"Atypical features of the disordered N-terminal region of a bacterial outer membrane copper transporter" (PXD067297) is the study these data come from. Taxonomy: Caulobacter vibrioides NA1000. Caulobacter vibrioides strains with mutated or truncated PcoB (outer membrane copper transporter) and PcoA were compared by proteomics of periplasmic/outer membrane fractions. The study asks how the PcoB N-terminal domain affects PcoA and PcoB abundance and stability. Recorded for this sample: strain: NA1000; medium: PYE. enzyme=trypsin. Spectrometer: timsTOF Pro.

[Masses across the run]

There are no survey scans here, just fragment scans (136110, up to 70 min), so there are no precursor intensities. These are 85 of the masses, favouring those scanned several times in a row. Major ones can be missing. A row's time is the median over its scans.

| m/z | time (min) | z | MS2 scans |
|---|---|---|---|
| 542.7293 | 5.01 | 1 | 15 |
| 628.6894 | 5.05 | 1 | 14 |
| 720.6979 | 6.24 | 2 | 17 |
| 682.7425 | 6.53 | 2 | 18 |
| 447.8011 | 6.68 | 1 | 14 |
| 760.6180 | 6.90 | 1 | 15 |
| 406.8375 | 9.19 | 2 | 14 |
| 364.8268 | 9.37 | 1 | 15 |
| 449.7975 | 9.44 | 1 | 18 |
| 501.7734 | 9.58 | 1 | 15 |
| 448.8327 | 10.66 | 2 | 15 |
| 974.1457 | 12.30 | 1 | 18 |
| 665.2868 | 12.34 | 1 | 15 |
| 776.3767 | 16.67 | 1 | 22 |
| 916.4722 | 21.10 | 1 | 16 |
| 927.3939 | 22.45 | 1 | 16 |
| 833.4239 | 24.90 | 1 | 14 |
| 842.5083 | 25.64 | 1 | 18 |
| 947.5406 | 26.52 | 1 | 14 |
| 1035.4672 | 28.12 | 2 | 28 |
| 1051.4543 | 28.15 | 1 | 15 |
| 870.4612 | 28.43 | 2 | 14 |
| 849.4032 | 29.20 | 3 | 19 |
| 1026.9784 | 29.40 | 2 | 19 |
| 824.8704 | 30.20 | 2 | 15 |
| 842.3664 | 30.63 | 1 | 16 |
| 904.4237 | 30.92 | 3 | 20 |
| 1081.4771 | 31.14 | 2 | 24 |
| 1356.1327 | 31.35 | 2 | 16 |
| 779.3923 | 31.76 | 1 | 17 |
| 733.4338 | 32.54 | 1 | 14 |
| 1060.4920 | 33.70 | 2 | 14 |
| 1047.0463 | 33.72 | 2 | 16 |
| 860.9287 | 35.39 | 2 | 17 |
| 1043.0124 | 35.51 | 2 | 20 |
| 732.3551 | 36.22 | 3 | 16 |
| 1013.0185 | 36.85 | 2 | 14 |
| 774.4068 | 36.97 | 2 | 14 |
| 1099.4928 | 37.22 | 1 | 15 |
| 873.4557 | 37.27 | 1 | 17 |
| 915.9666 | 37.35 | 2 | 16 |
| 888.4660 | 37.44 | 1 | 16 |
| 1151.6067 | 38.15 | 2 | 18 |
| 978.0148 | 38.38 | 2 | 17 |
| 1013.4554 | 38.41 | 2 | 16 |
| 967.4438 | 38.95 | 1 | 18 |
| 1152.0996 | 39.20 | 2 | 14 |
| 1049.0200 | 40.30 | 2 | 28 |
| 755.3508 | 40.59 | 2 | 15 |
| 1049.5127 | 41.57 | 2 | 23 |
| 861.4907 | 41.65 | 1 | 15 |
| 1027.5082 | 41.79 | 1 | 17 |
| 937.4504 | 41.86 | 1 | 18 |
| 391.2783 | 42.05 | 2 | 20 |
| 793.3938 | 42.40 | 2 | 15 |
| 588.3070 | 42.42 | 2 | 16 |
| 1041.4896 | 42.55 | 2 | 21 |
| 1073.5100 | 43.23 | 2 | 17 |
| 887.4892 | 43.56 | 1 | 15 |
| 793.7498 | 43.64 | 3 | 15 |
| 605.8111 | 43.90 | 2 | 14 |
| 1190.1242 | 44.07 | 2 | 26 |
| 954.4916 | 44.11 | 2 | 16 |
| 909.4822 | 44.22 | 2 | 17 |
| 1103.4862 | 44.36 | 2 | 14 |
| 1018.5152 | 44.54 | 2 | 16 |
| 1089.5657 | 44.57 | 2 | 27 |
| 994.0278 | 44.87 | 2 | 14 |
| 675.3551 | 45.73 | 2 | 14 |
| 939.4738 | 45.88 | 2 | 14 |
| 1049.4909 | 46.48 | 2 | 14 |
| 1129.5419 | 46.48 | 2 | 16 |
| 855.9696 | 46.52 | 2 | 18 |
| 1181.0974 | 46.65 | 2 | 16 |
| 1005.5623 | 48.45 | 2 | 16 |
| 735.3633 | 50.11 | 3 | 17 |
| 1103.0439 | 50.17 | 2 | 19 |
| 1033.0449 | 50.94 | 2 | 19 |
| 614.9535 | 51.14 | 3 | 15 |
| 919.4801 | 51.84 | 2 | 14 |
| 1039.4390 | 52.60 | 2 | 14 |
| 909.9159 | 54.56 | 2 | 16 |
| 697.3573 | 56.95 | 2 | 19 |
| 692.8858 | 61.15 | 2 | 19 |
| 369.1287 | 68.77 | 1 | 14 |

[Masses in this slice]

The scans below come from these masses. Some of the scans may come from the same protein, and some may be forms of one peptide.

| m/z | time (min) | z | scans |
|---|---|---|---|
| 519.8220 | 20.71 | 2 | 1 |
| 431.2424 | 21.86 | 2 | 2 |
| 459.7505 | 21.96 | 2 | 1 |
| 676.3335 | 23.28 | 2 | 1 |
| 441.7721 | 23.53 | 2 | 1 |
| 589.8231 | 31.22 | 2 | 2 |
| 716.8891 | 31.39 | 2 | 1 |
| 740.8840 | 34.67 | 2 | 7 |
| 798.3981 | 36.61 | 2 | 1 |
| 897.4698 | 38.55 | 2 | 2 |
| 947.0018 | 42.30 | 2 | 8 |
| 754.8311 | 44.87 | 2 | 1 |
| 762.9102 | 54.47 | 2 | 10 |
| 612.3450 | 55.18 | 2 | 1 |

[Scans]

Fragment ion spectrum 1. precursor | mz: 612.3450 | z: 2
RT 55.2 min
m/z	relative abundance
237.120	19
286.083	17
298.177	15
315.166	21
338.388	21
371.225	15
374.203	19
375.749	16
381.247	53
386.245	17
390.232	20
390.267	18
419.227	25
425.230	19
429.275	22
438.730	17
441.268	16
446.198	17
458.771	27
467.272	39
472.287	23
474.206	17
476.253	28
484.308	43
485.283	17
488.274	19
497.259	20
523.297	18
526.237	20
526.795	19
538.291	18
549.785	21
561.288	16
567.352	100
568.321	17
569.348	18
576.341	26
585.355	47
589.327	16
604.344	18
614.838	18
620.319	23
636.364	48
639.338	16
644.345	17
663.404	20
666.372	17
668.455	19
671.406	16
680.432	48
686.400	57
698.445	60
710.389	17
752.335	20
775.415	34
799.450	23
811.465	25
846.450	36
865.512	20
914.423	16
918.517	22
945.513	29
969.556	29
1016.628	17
Matched peaks:
mz,ion
237.12,y2
526.24,y5
639.34,y6
484.31,b5
585.36,b6
698.45,b7
567.35,b6-H2O
680.43,b7-H2O
969.56,b10-H2O
371.23,int(TGLV)
Proposed peptide: LTGLVTLTTSAF, 60%
Protein: S-layer protein (rsaA, P35828), if the peptide is right

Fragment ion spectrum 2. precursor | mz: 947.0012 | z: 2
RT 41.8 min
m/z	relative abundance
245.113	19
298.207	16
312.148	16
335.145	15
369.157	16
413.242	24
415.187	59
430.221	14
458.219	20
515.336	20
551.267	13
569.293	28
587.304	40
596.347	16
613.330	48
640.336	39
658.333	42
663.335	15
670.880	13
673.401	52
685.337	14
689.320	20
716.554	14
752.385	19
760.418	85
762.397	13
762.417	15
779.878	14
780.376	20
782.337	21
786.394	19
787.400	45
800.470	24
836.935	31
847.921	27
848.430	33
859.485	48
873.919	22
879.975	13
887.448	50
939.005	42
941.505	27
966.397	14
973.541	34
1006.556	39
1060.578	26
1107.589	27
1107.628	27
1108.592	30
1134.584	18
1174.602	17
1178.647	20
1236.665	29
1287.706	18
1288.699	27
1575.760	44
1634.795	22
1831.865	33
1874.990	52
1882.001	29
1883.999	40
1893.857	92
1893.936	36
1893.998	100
Matched peaks:
mz,ion
673.40,y7
760.42,y8
859.49,y9
1006.56,y10
1107.59,y11
1178.65,y12
847.92,y18(2+)
298.21,b3
413.24,b4
587.30,b6
658.33,b7
786.39,b9
887.45,b10
1288.70,y14-H2O
569.29,b6-H2O
640.34,b7-H2O
848.43,y18(2+) iso1
1108.59,y11 iso1
Proposed peptide: VVVDSSAGATFVSGADAVIK, 99%
Protein: S-layer protein (rsaA, P35828)

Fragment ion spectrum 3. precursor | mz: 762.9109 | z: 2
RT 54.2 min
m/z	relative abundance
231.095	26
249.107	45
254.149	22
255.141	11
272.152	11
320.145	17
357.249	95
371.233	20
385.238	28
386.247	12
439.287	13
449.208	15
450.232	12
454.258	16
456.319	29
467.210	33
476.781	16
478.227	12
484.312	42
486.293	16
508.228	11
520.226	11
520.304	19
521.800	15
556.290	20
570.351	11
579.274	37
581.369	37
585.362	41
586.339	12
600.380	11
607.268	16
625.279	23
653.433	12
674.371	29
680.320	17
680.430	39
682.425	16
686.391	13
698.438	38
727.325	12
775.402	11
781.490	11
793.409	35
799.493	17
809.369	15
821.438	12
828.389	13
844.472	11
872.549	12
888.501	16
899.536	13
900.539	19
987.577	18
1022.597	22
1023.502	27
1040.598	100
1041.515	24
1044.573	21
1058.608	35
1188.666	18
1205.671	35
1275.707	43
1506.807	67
Matched peaks:
mz,ion
249.11,y2
320.15,y3
467.21,y4
625.28,y6
1041.52,y10
385.24,b4
484.31,b5
585.36,b6
698.44,b7
799.49,b8
900.54,b9
987.58,b10
1058.61,b11
1205.67,b12
231.10,y2-H2O
449.21,y4-H2O
607.27,y6-H2O
809.37,y8-H2O
1023.50,y10-H2O
254.15,b3-H2O
680.43,b7-H2O
781.49,b8-H2O
1040.60,b11-H2O
357.25,a4
456.32,a5
872.55,a9
Proposed peptide: LTGLVTLTTSAFATE, 99%
Protein: S-layer protein (rsaA, P35828)

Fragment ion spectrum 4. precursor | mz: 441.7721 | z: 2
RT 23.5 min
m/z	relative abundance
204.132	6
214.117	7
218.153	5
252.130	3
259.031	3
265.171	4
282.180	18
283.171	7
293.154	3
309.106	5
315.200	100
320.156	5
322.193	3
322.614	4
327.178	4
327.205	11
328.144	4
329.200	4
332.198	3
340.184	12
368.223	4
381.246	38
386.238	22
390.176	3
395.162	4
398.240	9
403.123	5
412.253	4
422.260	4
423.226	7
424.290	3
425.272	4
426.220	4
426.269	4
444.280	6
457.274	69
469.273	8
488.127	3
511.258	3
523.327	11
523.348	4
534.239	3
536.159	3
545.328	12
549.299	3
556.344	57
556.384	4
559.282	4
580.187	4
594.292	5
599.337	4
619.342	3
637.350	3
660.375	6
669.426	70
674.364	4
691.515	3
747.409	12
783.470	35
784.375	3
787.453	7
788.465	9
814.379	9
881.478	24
Matched peaks:
mz,ion
218.15,y2
315.20,y3
386.24,y4
457.27,y5
556.34,y6
669.43,y7
783.47,y8
214.12,b2
327.21,b3
426.27,b4
398.24,int(NLVA)
Proposed peptide: VNLVAAPAK, 99%
Protein: Flagellar FliL protein (fliL, B8GXB6)

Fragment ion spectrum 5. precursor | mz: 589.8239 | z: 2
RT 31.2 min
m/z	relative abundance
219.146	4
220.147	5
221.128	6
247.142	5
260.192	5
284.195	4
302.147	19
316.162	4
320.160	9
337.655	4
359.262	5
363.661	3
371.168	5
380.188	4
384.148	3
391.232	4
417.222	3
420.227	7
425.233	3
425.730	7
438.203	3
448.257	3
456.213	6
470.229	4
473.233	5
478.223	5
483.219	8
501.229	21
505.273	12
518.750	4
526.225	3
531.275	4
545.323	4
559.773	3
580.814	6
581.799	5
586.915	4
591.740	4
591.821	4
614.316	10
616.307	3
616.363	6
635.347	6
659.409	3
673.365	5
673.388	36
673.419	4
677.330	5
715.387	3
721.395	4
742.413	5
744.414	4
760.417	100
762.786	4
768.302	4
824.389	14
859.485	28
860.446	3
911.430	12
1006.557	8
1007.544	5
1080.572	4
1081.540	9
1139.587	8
Relative to scan 2, this peptide measures about 714.35 Da lighter. The peaks in common include that scan's y7, y8, y9 and y10.
Matched peaks:
mz,ion
260.19,y2
359.26,y3
545.32,y5
616.36,y6
673.39,y7
760.42,y8
859.49,y9
1006.56,y10
320.16,b3
742.41,y8-H2O
302.15,b3-H2O
616.31,b7-H2O
580.81,prec-H2O(2+)
247.14,int(FV)
284.20,int(AVI)
Proposed peptide: ATFVSGADAVIK, 99%
Protein: S-layer protein (rsaA, P35828)

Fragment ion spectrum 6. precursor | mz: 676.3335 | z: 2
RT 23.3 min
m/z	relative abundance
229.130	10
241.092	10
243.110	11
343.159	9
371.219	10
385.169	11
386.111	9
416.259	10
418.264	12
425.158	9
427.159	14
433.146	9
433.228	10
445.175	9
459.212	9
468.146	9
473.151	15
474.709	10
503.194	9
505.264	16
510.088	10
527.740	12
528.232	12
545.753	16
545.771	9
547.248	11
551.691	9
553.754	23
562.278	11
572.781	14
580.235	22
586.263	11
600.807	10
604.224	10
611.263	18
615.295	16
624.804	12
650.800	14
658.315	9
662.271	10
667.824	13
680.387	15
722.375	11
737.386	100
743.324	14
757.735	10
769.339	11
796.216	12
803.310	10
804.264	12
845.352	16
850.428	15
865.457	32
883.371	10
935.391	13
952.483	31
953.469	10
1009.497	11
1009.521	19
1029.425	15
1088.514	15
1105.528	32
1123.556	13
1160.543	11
Matched peaks:
mz,ion
416.26,y3
737.39,y6
865.46,y7
433.23,y7(2+)
952.48,y8
1009.50,y9
505.26,y9(2+)
1123.56,y10
562.28,y10(2+)
343.16,b3
1105.53,y10-H2O
1160.54,b11-NH3
667.82,prec-NH3(2+)
Proposed peptide: DLNGSQGTYQLR, 99%
Protein: Flagellar FliL protein (fliL, B8GXB6)

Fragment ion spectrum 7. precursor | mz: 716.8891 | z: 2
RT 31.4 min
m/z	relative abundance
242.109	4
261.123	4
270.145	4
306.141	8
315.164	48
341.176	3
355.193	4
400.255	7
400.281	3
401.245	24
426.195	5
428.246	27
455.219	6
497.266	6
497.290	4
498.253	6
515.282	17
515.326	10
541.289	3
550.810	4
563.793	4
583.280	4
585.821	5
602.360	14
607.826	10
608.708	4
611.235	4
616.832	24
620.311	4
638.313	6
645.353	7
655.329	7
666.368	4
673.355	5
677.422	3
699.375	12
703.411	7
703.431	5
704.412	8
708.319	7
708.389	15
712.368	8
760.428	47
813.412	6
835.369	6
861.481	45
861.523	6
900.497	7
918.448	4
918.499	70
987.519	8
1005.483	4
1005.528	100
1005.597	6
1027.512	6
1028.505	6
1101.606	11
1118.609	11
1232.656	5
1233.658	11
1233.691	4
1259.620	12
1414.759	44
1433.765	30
Matched peaks:
mz,ion
515.33,y5
602.36,y6
703.41,y7
760.43,y8
861.48,y9
918.50,y10
1005.53,y11
1118.61,y12
1232.66,y13
616.83,y13(2+)
666.37,y14(2+)
315.16,b3
428.25,b4
515.28,b5
673.36,b7
918.45,b10
900.50,y10-H2O
987.52,y11-H2O
1101.61,y12-NH3
550.81,y12-H2O(2+)
607.83,y13-H2O(2+)
497.27,b5-H2O
498.25,b5-NH3
655.33,b7-H2O
712.37,b8-H2O
813.41,b9-H2O
400.26,a4
645.35,a7
708.39,prec-NH3(2+)
Proposed peptide: TVNLSGTGTSLGIGR, 99%
Protein: S-layer protein (rsaA, P35828)

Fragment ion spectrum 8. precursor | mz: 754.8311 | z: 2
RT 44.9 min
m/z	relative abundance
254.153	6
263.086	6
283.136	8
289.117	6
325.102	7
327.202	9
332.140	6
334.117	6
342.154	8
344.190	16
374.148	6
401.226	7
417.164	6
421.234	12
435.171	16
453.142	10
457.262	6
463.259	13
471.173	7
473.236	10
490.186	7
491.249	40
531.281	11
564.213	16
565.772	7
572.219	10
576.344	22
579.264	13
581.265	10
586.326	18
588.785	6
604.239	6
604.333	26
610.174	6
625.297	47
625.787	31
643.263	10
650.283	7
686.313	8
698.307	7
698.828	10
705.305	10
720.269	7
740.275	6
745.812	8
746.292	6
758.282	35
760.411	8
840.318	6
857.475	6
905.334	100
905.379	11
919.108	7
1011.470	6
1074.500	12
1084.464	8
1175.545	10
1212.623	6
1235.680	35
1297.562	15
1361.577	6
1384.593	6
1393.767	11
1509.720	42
Matched peaks:
mz,ion
263.09,y2
435.17,y4
564.21,y5
905.33,y8
491.25,b4
604.33,b5
1074.50,b9
1175.55,b10
417.16,y4-H2O
473.24,b4-H2O
586.33,b5-H2O
471.17,int(PDEE)
572.22,int(PDEET)
Proposed peptide: LTFELPDEETADE, 99%
Protein: Flagellar FliL protein (fliL, B8GXB6)

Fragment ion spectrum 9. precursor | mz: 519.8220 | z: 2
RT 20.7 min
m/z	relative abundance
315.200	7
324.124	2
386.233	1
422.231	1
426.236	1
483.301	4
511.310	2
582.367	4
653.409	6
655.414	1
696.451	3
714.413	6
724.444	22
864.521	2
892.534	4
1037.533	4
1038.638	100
Against scan 4, the neutral mass is about 156.10 Da heavier. Shared peaks include scan 4's y3 and y4. Moved by the same mass: that scan's b3 to 483.30 (b4 here), b4 to 582.37 (b5 here).
Matched peaks:
mz,ion
315.20,y3
386.23,y4
483.30,b4
582.37,b5
653.41,b6
724.44,b7
892.53,b9
696.45,a7
511.31,prec-NH3(2+)
1038.64,prec
Proposed peptide: RVNLVAAPAK, 99%
Protein: Flagellar FliL protein (fliL, B8GXB6)

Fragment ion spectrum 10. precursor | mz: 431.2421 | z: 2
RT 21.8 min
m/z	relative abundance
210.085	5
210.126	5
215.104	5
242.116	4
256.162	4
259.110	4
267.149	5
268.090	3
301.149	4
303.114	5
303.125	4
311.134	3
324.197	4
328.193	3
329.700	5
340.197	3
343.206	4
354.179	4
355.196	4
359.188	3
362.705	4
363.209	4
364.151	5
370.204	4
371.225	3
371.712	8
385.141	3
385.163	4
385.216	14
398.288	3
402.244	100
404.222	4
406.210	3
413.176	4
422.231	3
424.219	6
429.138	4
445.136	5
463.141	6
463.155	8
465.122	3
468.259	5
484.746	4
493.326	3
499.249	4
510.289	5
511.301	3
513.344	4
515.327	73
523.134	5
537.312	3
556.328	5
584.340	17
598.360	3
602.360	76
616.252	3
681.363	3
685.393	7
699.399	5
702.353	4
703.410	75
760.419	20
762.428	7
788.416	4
Relative to scan 7, the neutral mass is about 571.29 Da lighter. Shared peaks include scan 7's y5, y6 and y7.
Matched peaks:
mz,ion
402.24,y4
515.33,y5
602.36,y6
703.41,y7
328.19,y3-NH3
385.22,y4-NH3
685.39,y7-H2O
343.21,y7-H2O(2+)
371.71,y8-H2O(2+)
499.25,b6-H2O
359.19,int(GTSL)
371.23,int(SLGI)
Proposed peptide: TGTSLGIGR, 99%
Protein: S-layer protein (rsaA, P35828)

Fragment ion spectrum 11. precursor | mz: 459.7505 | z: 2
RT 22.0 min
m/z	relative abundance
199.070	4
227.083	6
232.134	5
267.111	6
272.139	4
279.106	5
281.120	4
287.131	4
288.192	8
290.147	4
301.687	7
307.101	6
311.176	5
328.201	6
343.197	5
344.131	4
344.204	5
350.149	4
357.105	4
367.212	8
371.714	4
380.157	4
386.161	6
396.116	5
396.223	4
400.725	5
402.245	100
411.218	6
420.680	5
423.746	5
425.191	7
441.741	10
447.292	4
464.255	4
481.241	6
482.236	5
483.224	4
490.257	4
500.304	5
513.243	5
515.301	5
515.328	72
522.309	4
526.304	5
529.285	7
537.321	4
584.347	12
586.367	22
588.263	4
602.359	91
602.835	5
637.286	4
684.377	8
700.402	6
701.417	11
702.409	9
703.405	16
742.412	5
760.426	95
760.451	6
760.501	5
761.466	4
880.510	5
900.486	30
Against scan 10, this peptide measures about 57.02 Da heavier. The peaks in common include scan 10's y4, y5, y6 and y7.
Matched peaks:
mz,ion
402.25,y4
515.33,y5
602.36,y6
301.69,y6(2+)
703.41,y7
760.43,y8
328.20,y3-NH3
584.35,y6-H2O
343.20,y7-H2O(2+)
742.41,y8-H2O
371.71,y8-H2O(2+)
386.16,b5-H2O
Proposed peptide: GTGTSLGIGR, 99%
Protein: S-layer protein (rsaA, P35828)

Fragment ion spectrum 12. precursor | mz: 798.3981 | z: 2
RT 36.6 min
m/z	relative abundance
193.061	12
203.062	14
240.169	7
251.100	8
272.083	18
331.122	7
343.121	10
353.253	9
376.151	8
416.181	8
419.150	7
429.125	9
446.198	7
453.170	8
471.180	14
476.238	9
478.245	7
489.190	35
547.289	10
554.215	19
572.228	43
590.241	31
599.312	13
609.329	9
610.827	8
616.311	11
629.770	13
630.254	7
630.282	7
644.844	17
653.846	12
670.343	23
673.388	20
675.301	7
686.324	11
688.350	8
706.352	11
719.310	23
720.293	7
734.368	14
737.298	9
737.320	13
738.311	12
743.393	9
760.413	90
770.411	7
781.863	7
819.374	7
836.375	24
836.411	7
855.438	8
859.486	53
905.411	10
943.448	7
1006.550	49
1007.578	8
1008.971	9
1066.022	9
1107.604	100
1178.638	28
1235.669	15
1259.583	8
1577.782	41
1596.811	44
Against scan 2, the neutral mass is about 297.21 Da lighter. The peaks in common include scan 2's y7, y8, y9, y10, y11 and y12. Moved by the same mass: scan 2's b9 to 489.19 (b6 here), b10 to 590.24 (b7 here).
Matched peaks:
mz,ion
673.39,y7
760.41,y8
859.49,y9
1006.55,y10
1107.60,y11
1178.64,y12
1235.67,y13
653.85,y14(2+)
489.19,b6
590.24,b7
737.32,b8
836.38,b9
743.39,y8-NH3
609.33,y13-H2O(2+)
644.84,y14-H2O(2+)
272.08,b3-H2O
343.12,b4-H2O
471.18,b6-H2O
572.23,b7-H2O
719.31,b8-H2O
905.41,b10-H2O
331.12,int(SGAD)
Proposed peptide: DSSAGATFVSGADAVIK, 99%
Protein: S-layer protein (rsaA, P35828)

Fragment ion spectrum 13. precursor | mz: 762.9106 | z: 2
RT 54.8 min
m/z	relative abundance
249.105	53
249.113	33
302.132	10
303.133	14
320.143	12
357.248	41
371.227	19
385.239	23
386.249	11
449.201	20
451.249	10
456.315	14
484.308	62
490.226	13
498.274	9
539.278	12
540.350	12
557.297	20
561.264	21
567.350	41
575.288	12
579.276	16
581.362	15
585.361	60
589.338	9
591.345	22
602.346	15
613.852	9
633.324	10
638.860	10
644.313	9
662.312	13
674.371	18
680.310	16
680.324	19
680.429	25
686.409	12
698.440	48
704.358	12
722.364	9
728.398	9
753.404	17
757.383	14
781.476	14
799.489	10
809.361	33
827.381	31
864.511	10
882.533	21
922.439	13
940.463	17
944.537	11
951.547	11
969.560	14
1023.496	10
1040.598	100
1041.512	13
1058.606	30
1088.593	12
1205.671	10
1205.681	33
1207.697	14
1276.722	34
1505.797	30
Same precursor as scan 3. Recurring here: that scan's b6, b7, b8, b11, b12, y2, y3 and y10.
Matched peaks:
mz,ion
249.11,y2
320.14,y3
827.38,y8
940.46,y9
1041.51,y10
385.24,b4
484.31,b5
585.36,b6
698.44,b7
799.49,b8
1058.61,b11
1205.68,b12
1276.72,b13
302.13,y3-H2O
449.20,y4-H2O
809.36,y8-H2O
922.44,y9-H2O
1023.50,y10-H2O
567.35,b6-H2O
680.43,b7-H2O
781.48,b8-H2O
882.53,b9-H2O
969.56,b10-H2O
1040.60,b11-H2O
357.25,a4
456.32,a5
371.23,int(TGLV)
Proposed peptide: LTGLVTLTTSAFATE, 99%
Protein: S-layer protein (rsaA, P35828)

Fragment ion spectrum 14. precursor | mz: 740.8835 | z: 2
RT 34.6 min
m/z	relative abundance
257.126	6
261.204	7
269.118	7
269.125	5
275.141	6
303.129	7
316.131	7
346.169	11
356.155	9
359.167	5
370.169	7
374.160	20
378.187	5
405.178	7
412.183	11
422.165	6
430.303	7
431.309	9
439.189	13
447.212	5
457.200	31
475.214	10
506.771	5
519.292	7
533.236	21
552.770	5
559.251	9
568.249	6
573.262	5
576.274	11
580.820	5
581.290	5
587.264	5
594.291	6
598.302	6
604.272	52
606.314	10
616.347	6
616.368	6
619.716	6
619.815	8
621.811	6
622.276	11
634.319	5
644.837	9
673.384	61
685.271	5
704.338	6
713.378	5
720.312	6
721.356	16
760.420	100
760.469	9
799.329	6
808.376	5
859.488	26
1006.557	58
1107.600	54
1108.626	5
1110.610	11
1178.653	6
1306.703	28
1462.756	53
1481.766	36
Against scan 12, this peptide measures about 115.03 Da lighter. Shared peaks include that scan's y7, y8, y9, y10, y11 and y12. Shifted by that mass: scan 12's b6 to 374.16 (b5 here), b7 to 475.21 (b6 here), b8 to 622.28 (b7 here), b9 to 721.36 (b8 here).
Matched peaks:
mz,ion
430.30,y4
616.37,y6
673.38,y7
760.42,y8
859.49,y9
1006.56,y10
1107.60,y11
1178.65,y12
1306.70,y14
303.13,b4
374.16,b5
475.21,b6
622.28,b7
721.36,b8
808.38,b9
580.82,y12-H2O(2+)
644.84,y14-H2O(2+)
356.16,b5-H2O
457.20,b6-H2O
604.27,b7-H2O
346.17,a5
594.29,a7
Proposed peptide: SSAGATFVSGADAVIK, 99%
Protein: S-layer protein (rsaA, P35828)

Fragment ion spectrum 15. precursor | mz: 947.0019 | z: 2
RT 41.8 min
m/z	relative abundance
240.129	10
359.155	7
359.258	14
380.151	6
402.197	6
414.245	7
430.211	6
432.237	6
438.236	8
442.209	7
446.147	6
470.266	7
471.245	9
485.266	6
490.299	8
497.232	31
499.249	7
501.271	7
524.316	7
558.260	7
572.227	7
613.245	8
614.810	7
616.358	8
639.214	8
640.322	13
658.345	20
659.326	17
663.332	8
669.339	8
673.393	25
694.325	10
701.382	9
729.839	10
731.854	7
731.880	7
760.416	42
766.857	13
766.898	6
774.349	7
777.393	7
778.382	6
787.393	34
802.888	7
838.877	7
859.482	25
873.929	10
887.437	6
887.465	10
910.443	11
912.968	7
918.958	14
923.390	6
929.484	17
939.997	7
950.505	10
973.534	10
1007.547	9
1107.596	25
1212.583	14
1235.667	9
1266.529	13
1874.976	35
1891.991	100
Same precursor as scan 2 and at about the same time. The peaks in common include that scan's b7, b10, y7, y8, y9 and y11.
Matched peaks:
mz,ion
359.26,y3
616.36,y6
673.39,y7
760.42,y8
859.48,y9
1107.60,y11
1235.67,y13
658.35,b7
887.44,b10
731.88,y16-H2O(2+)
640.32,b7-H2O
Proposed peptide: VVVDSSAGATFVSGADAVIK, 90%
Protein: S-layer protein (rsaA, P35828)

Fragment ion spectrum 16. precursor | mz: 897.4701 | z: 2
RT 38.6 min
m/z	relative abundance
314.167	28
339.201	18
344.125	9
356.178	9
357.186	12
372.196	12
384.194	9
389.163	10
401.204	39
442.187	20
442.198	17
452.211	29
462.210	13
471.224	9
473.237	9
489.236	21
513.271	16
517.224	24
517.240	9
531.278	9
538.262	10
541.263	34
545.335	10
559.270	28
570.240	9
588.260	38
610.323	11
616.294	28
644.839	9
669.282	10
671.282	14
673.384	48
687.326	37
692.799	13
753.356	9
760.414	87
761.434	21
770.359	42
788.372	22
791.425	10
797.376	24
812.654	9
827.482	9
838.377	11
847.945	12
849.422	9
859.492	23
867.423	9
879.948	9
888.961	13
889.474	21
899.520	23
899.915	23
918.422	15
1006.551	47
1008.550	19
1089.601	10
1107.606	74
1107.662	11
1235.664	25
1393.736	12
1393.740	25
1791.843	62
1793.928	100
Against scan 2, the neutral mass is about 99.06 Da lighter. Shared peaks include scan 2's y8, y9, y10 and y11. Shifted by that mass: that scan's b7 to 559.27 (b6 here), b9 to 687.33 (b8 here), b10 to 788.37 (b9 here).
Matched peaks:
mz,ion
545.34,y5
673.38,y7
760.41,y8
859.49,y9
1006.55,y10
1107.61,y11
1235.66,y13
1393.74,y15
847.95,y18(2+)
314.17,b3
401.20,b4
559.27,b6
616.29,b7
687.33,b8
788.37,b9
1089.60,y11-H2O
644.84,y14-H2O(2+)
541.26,b6-H2O
770.36,b9-H2O
531.28,a6
888.96,prec-NH3(2+)
1793.93,prec
Proposed peptide: VVDSSAGATFVSGADAVIK, 99%
Protein: S-layer protein (rsaA, P35828)

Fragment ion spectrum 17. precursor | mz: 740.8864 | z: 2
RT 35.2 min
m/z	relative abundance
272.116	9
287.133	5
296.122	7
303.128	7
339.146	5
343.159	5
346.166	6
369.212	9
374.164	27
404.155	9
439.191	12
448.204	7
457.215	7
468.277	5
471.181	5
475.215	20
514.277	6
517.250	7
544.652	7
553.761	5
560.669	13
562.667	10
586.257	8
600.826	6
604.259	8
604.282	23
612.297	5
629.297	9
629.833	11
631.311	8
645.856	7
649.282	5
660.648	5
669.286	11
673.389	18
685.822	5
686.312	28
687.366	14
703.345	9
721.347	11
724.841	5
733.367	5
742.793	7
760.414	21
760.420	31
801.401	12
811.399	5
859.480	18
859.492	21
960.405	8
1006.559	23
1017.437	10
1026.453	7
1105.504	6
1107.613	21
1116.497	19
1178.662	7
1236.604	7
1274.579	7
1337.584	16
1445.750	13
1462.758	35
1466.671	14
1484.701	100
The same precursor as scan 14. The peaks in common include that scan's b6, b8, y7, y8, y9, y10, y11 and y12.
Matched peaks:
mz,ion
673.39,y7
760.42,y8
859.49,y9
1006.56,y10
1107.61,y11
1178.66,y12
303.13,b4
374.16,b5
475.22,b6
721.35,b8
604.28,b7-H2O
703.35,b8-H2O
287.13,int(SAGA)
Proposed peptide: SSAGATFVSGADAVIK, 90%
Protein: S-layer protein (rsaA, P35828)

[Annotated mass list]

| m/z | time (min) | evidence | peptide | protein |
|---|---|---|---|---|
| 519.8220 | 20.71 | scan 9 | RVNLVAAPAK | fliL |
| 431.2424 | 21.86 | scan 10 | TGTSLGIGR | rsaA |
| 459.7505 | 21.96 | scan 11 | GTGTSLGIGR | rsaA |
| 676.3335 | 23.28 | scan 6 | DLNGSQGTYQLR | fliL |
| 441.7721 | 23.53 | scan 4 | VNLVAAPAK | fliL |
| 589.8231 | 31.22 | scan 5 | ATFVSGADAVIK | rsaA |
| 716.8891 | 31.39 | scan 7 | TVNLSGTGTSLGIGR | rsaA |
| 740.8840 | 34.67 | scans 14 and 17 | SSAGATFVSGADAVIK | rsaA |
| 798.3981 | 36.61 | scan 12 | DSSAGATFVSGADAVIK | rsaA |
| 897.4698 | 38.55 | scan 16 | VVDSSAGATFVSGADAVIK | rsaA |
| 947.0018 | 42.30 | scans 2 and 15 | VVVDSSAGATFVSGADAVIK | rsaA |
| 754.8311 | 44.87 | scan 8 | LTFELPDEETADE | fliL |
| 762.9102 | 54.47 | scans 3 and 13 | LTGLVTLTTSAFATE | rsaA |
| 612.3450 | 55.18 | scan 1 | LTGLVTLTTSAF (uncertain) | rsaA, if the peptide is right |

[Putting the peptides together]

- Scans 2, 3, 5, 7, 10, 11, 12, 13, 14, 15, 16 and 17: 9 peptides of S-layer protein (rsaA, P35828). These scans cover residues 515-529 and 987-1021 of its 1026 residues. Scan 1 may belong here too.
- Scans 4, 6, 8 and 9: 4 peptides of Flagellar FliL protein (fliL, B8GXB6). These scans cover residues 132-144, 167-178 and 184-193 of its 205 residues.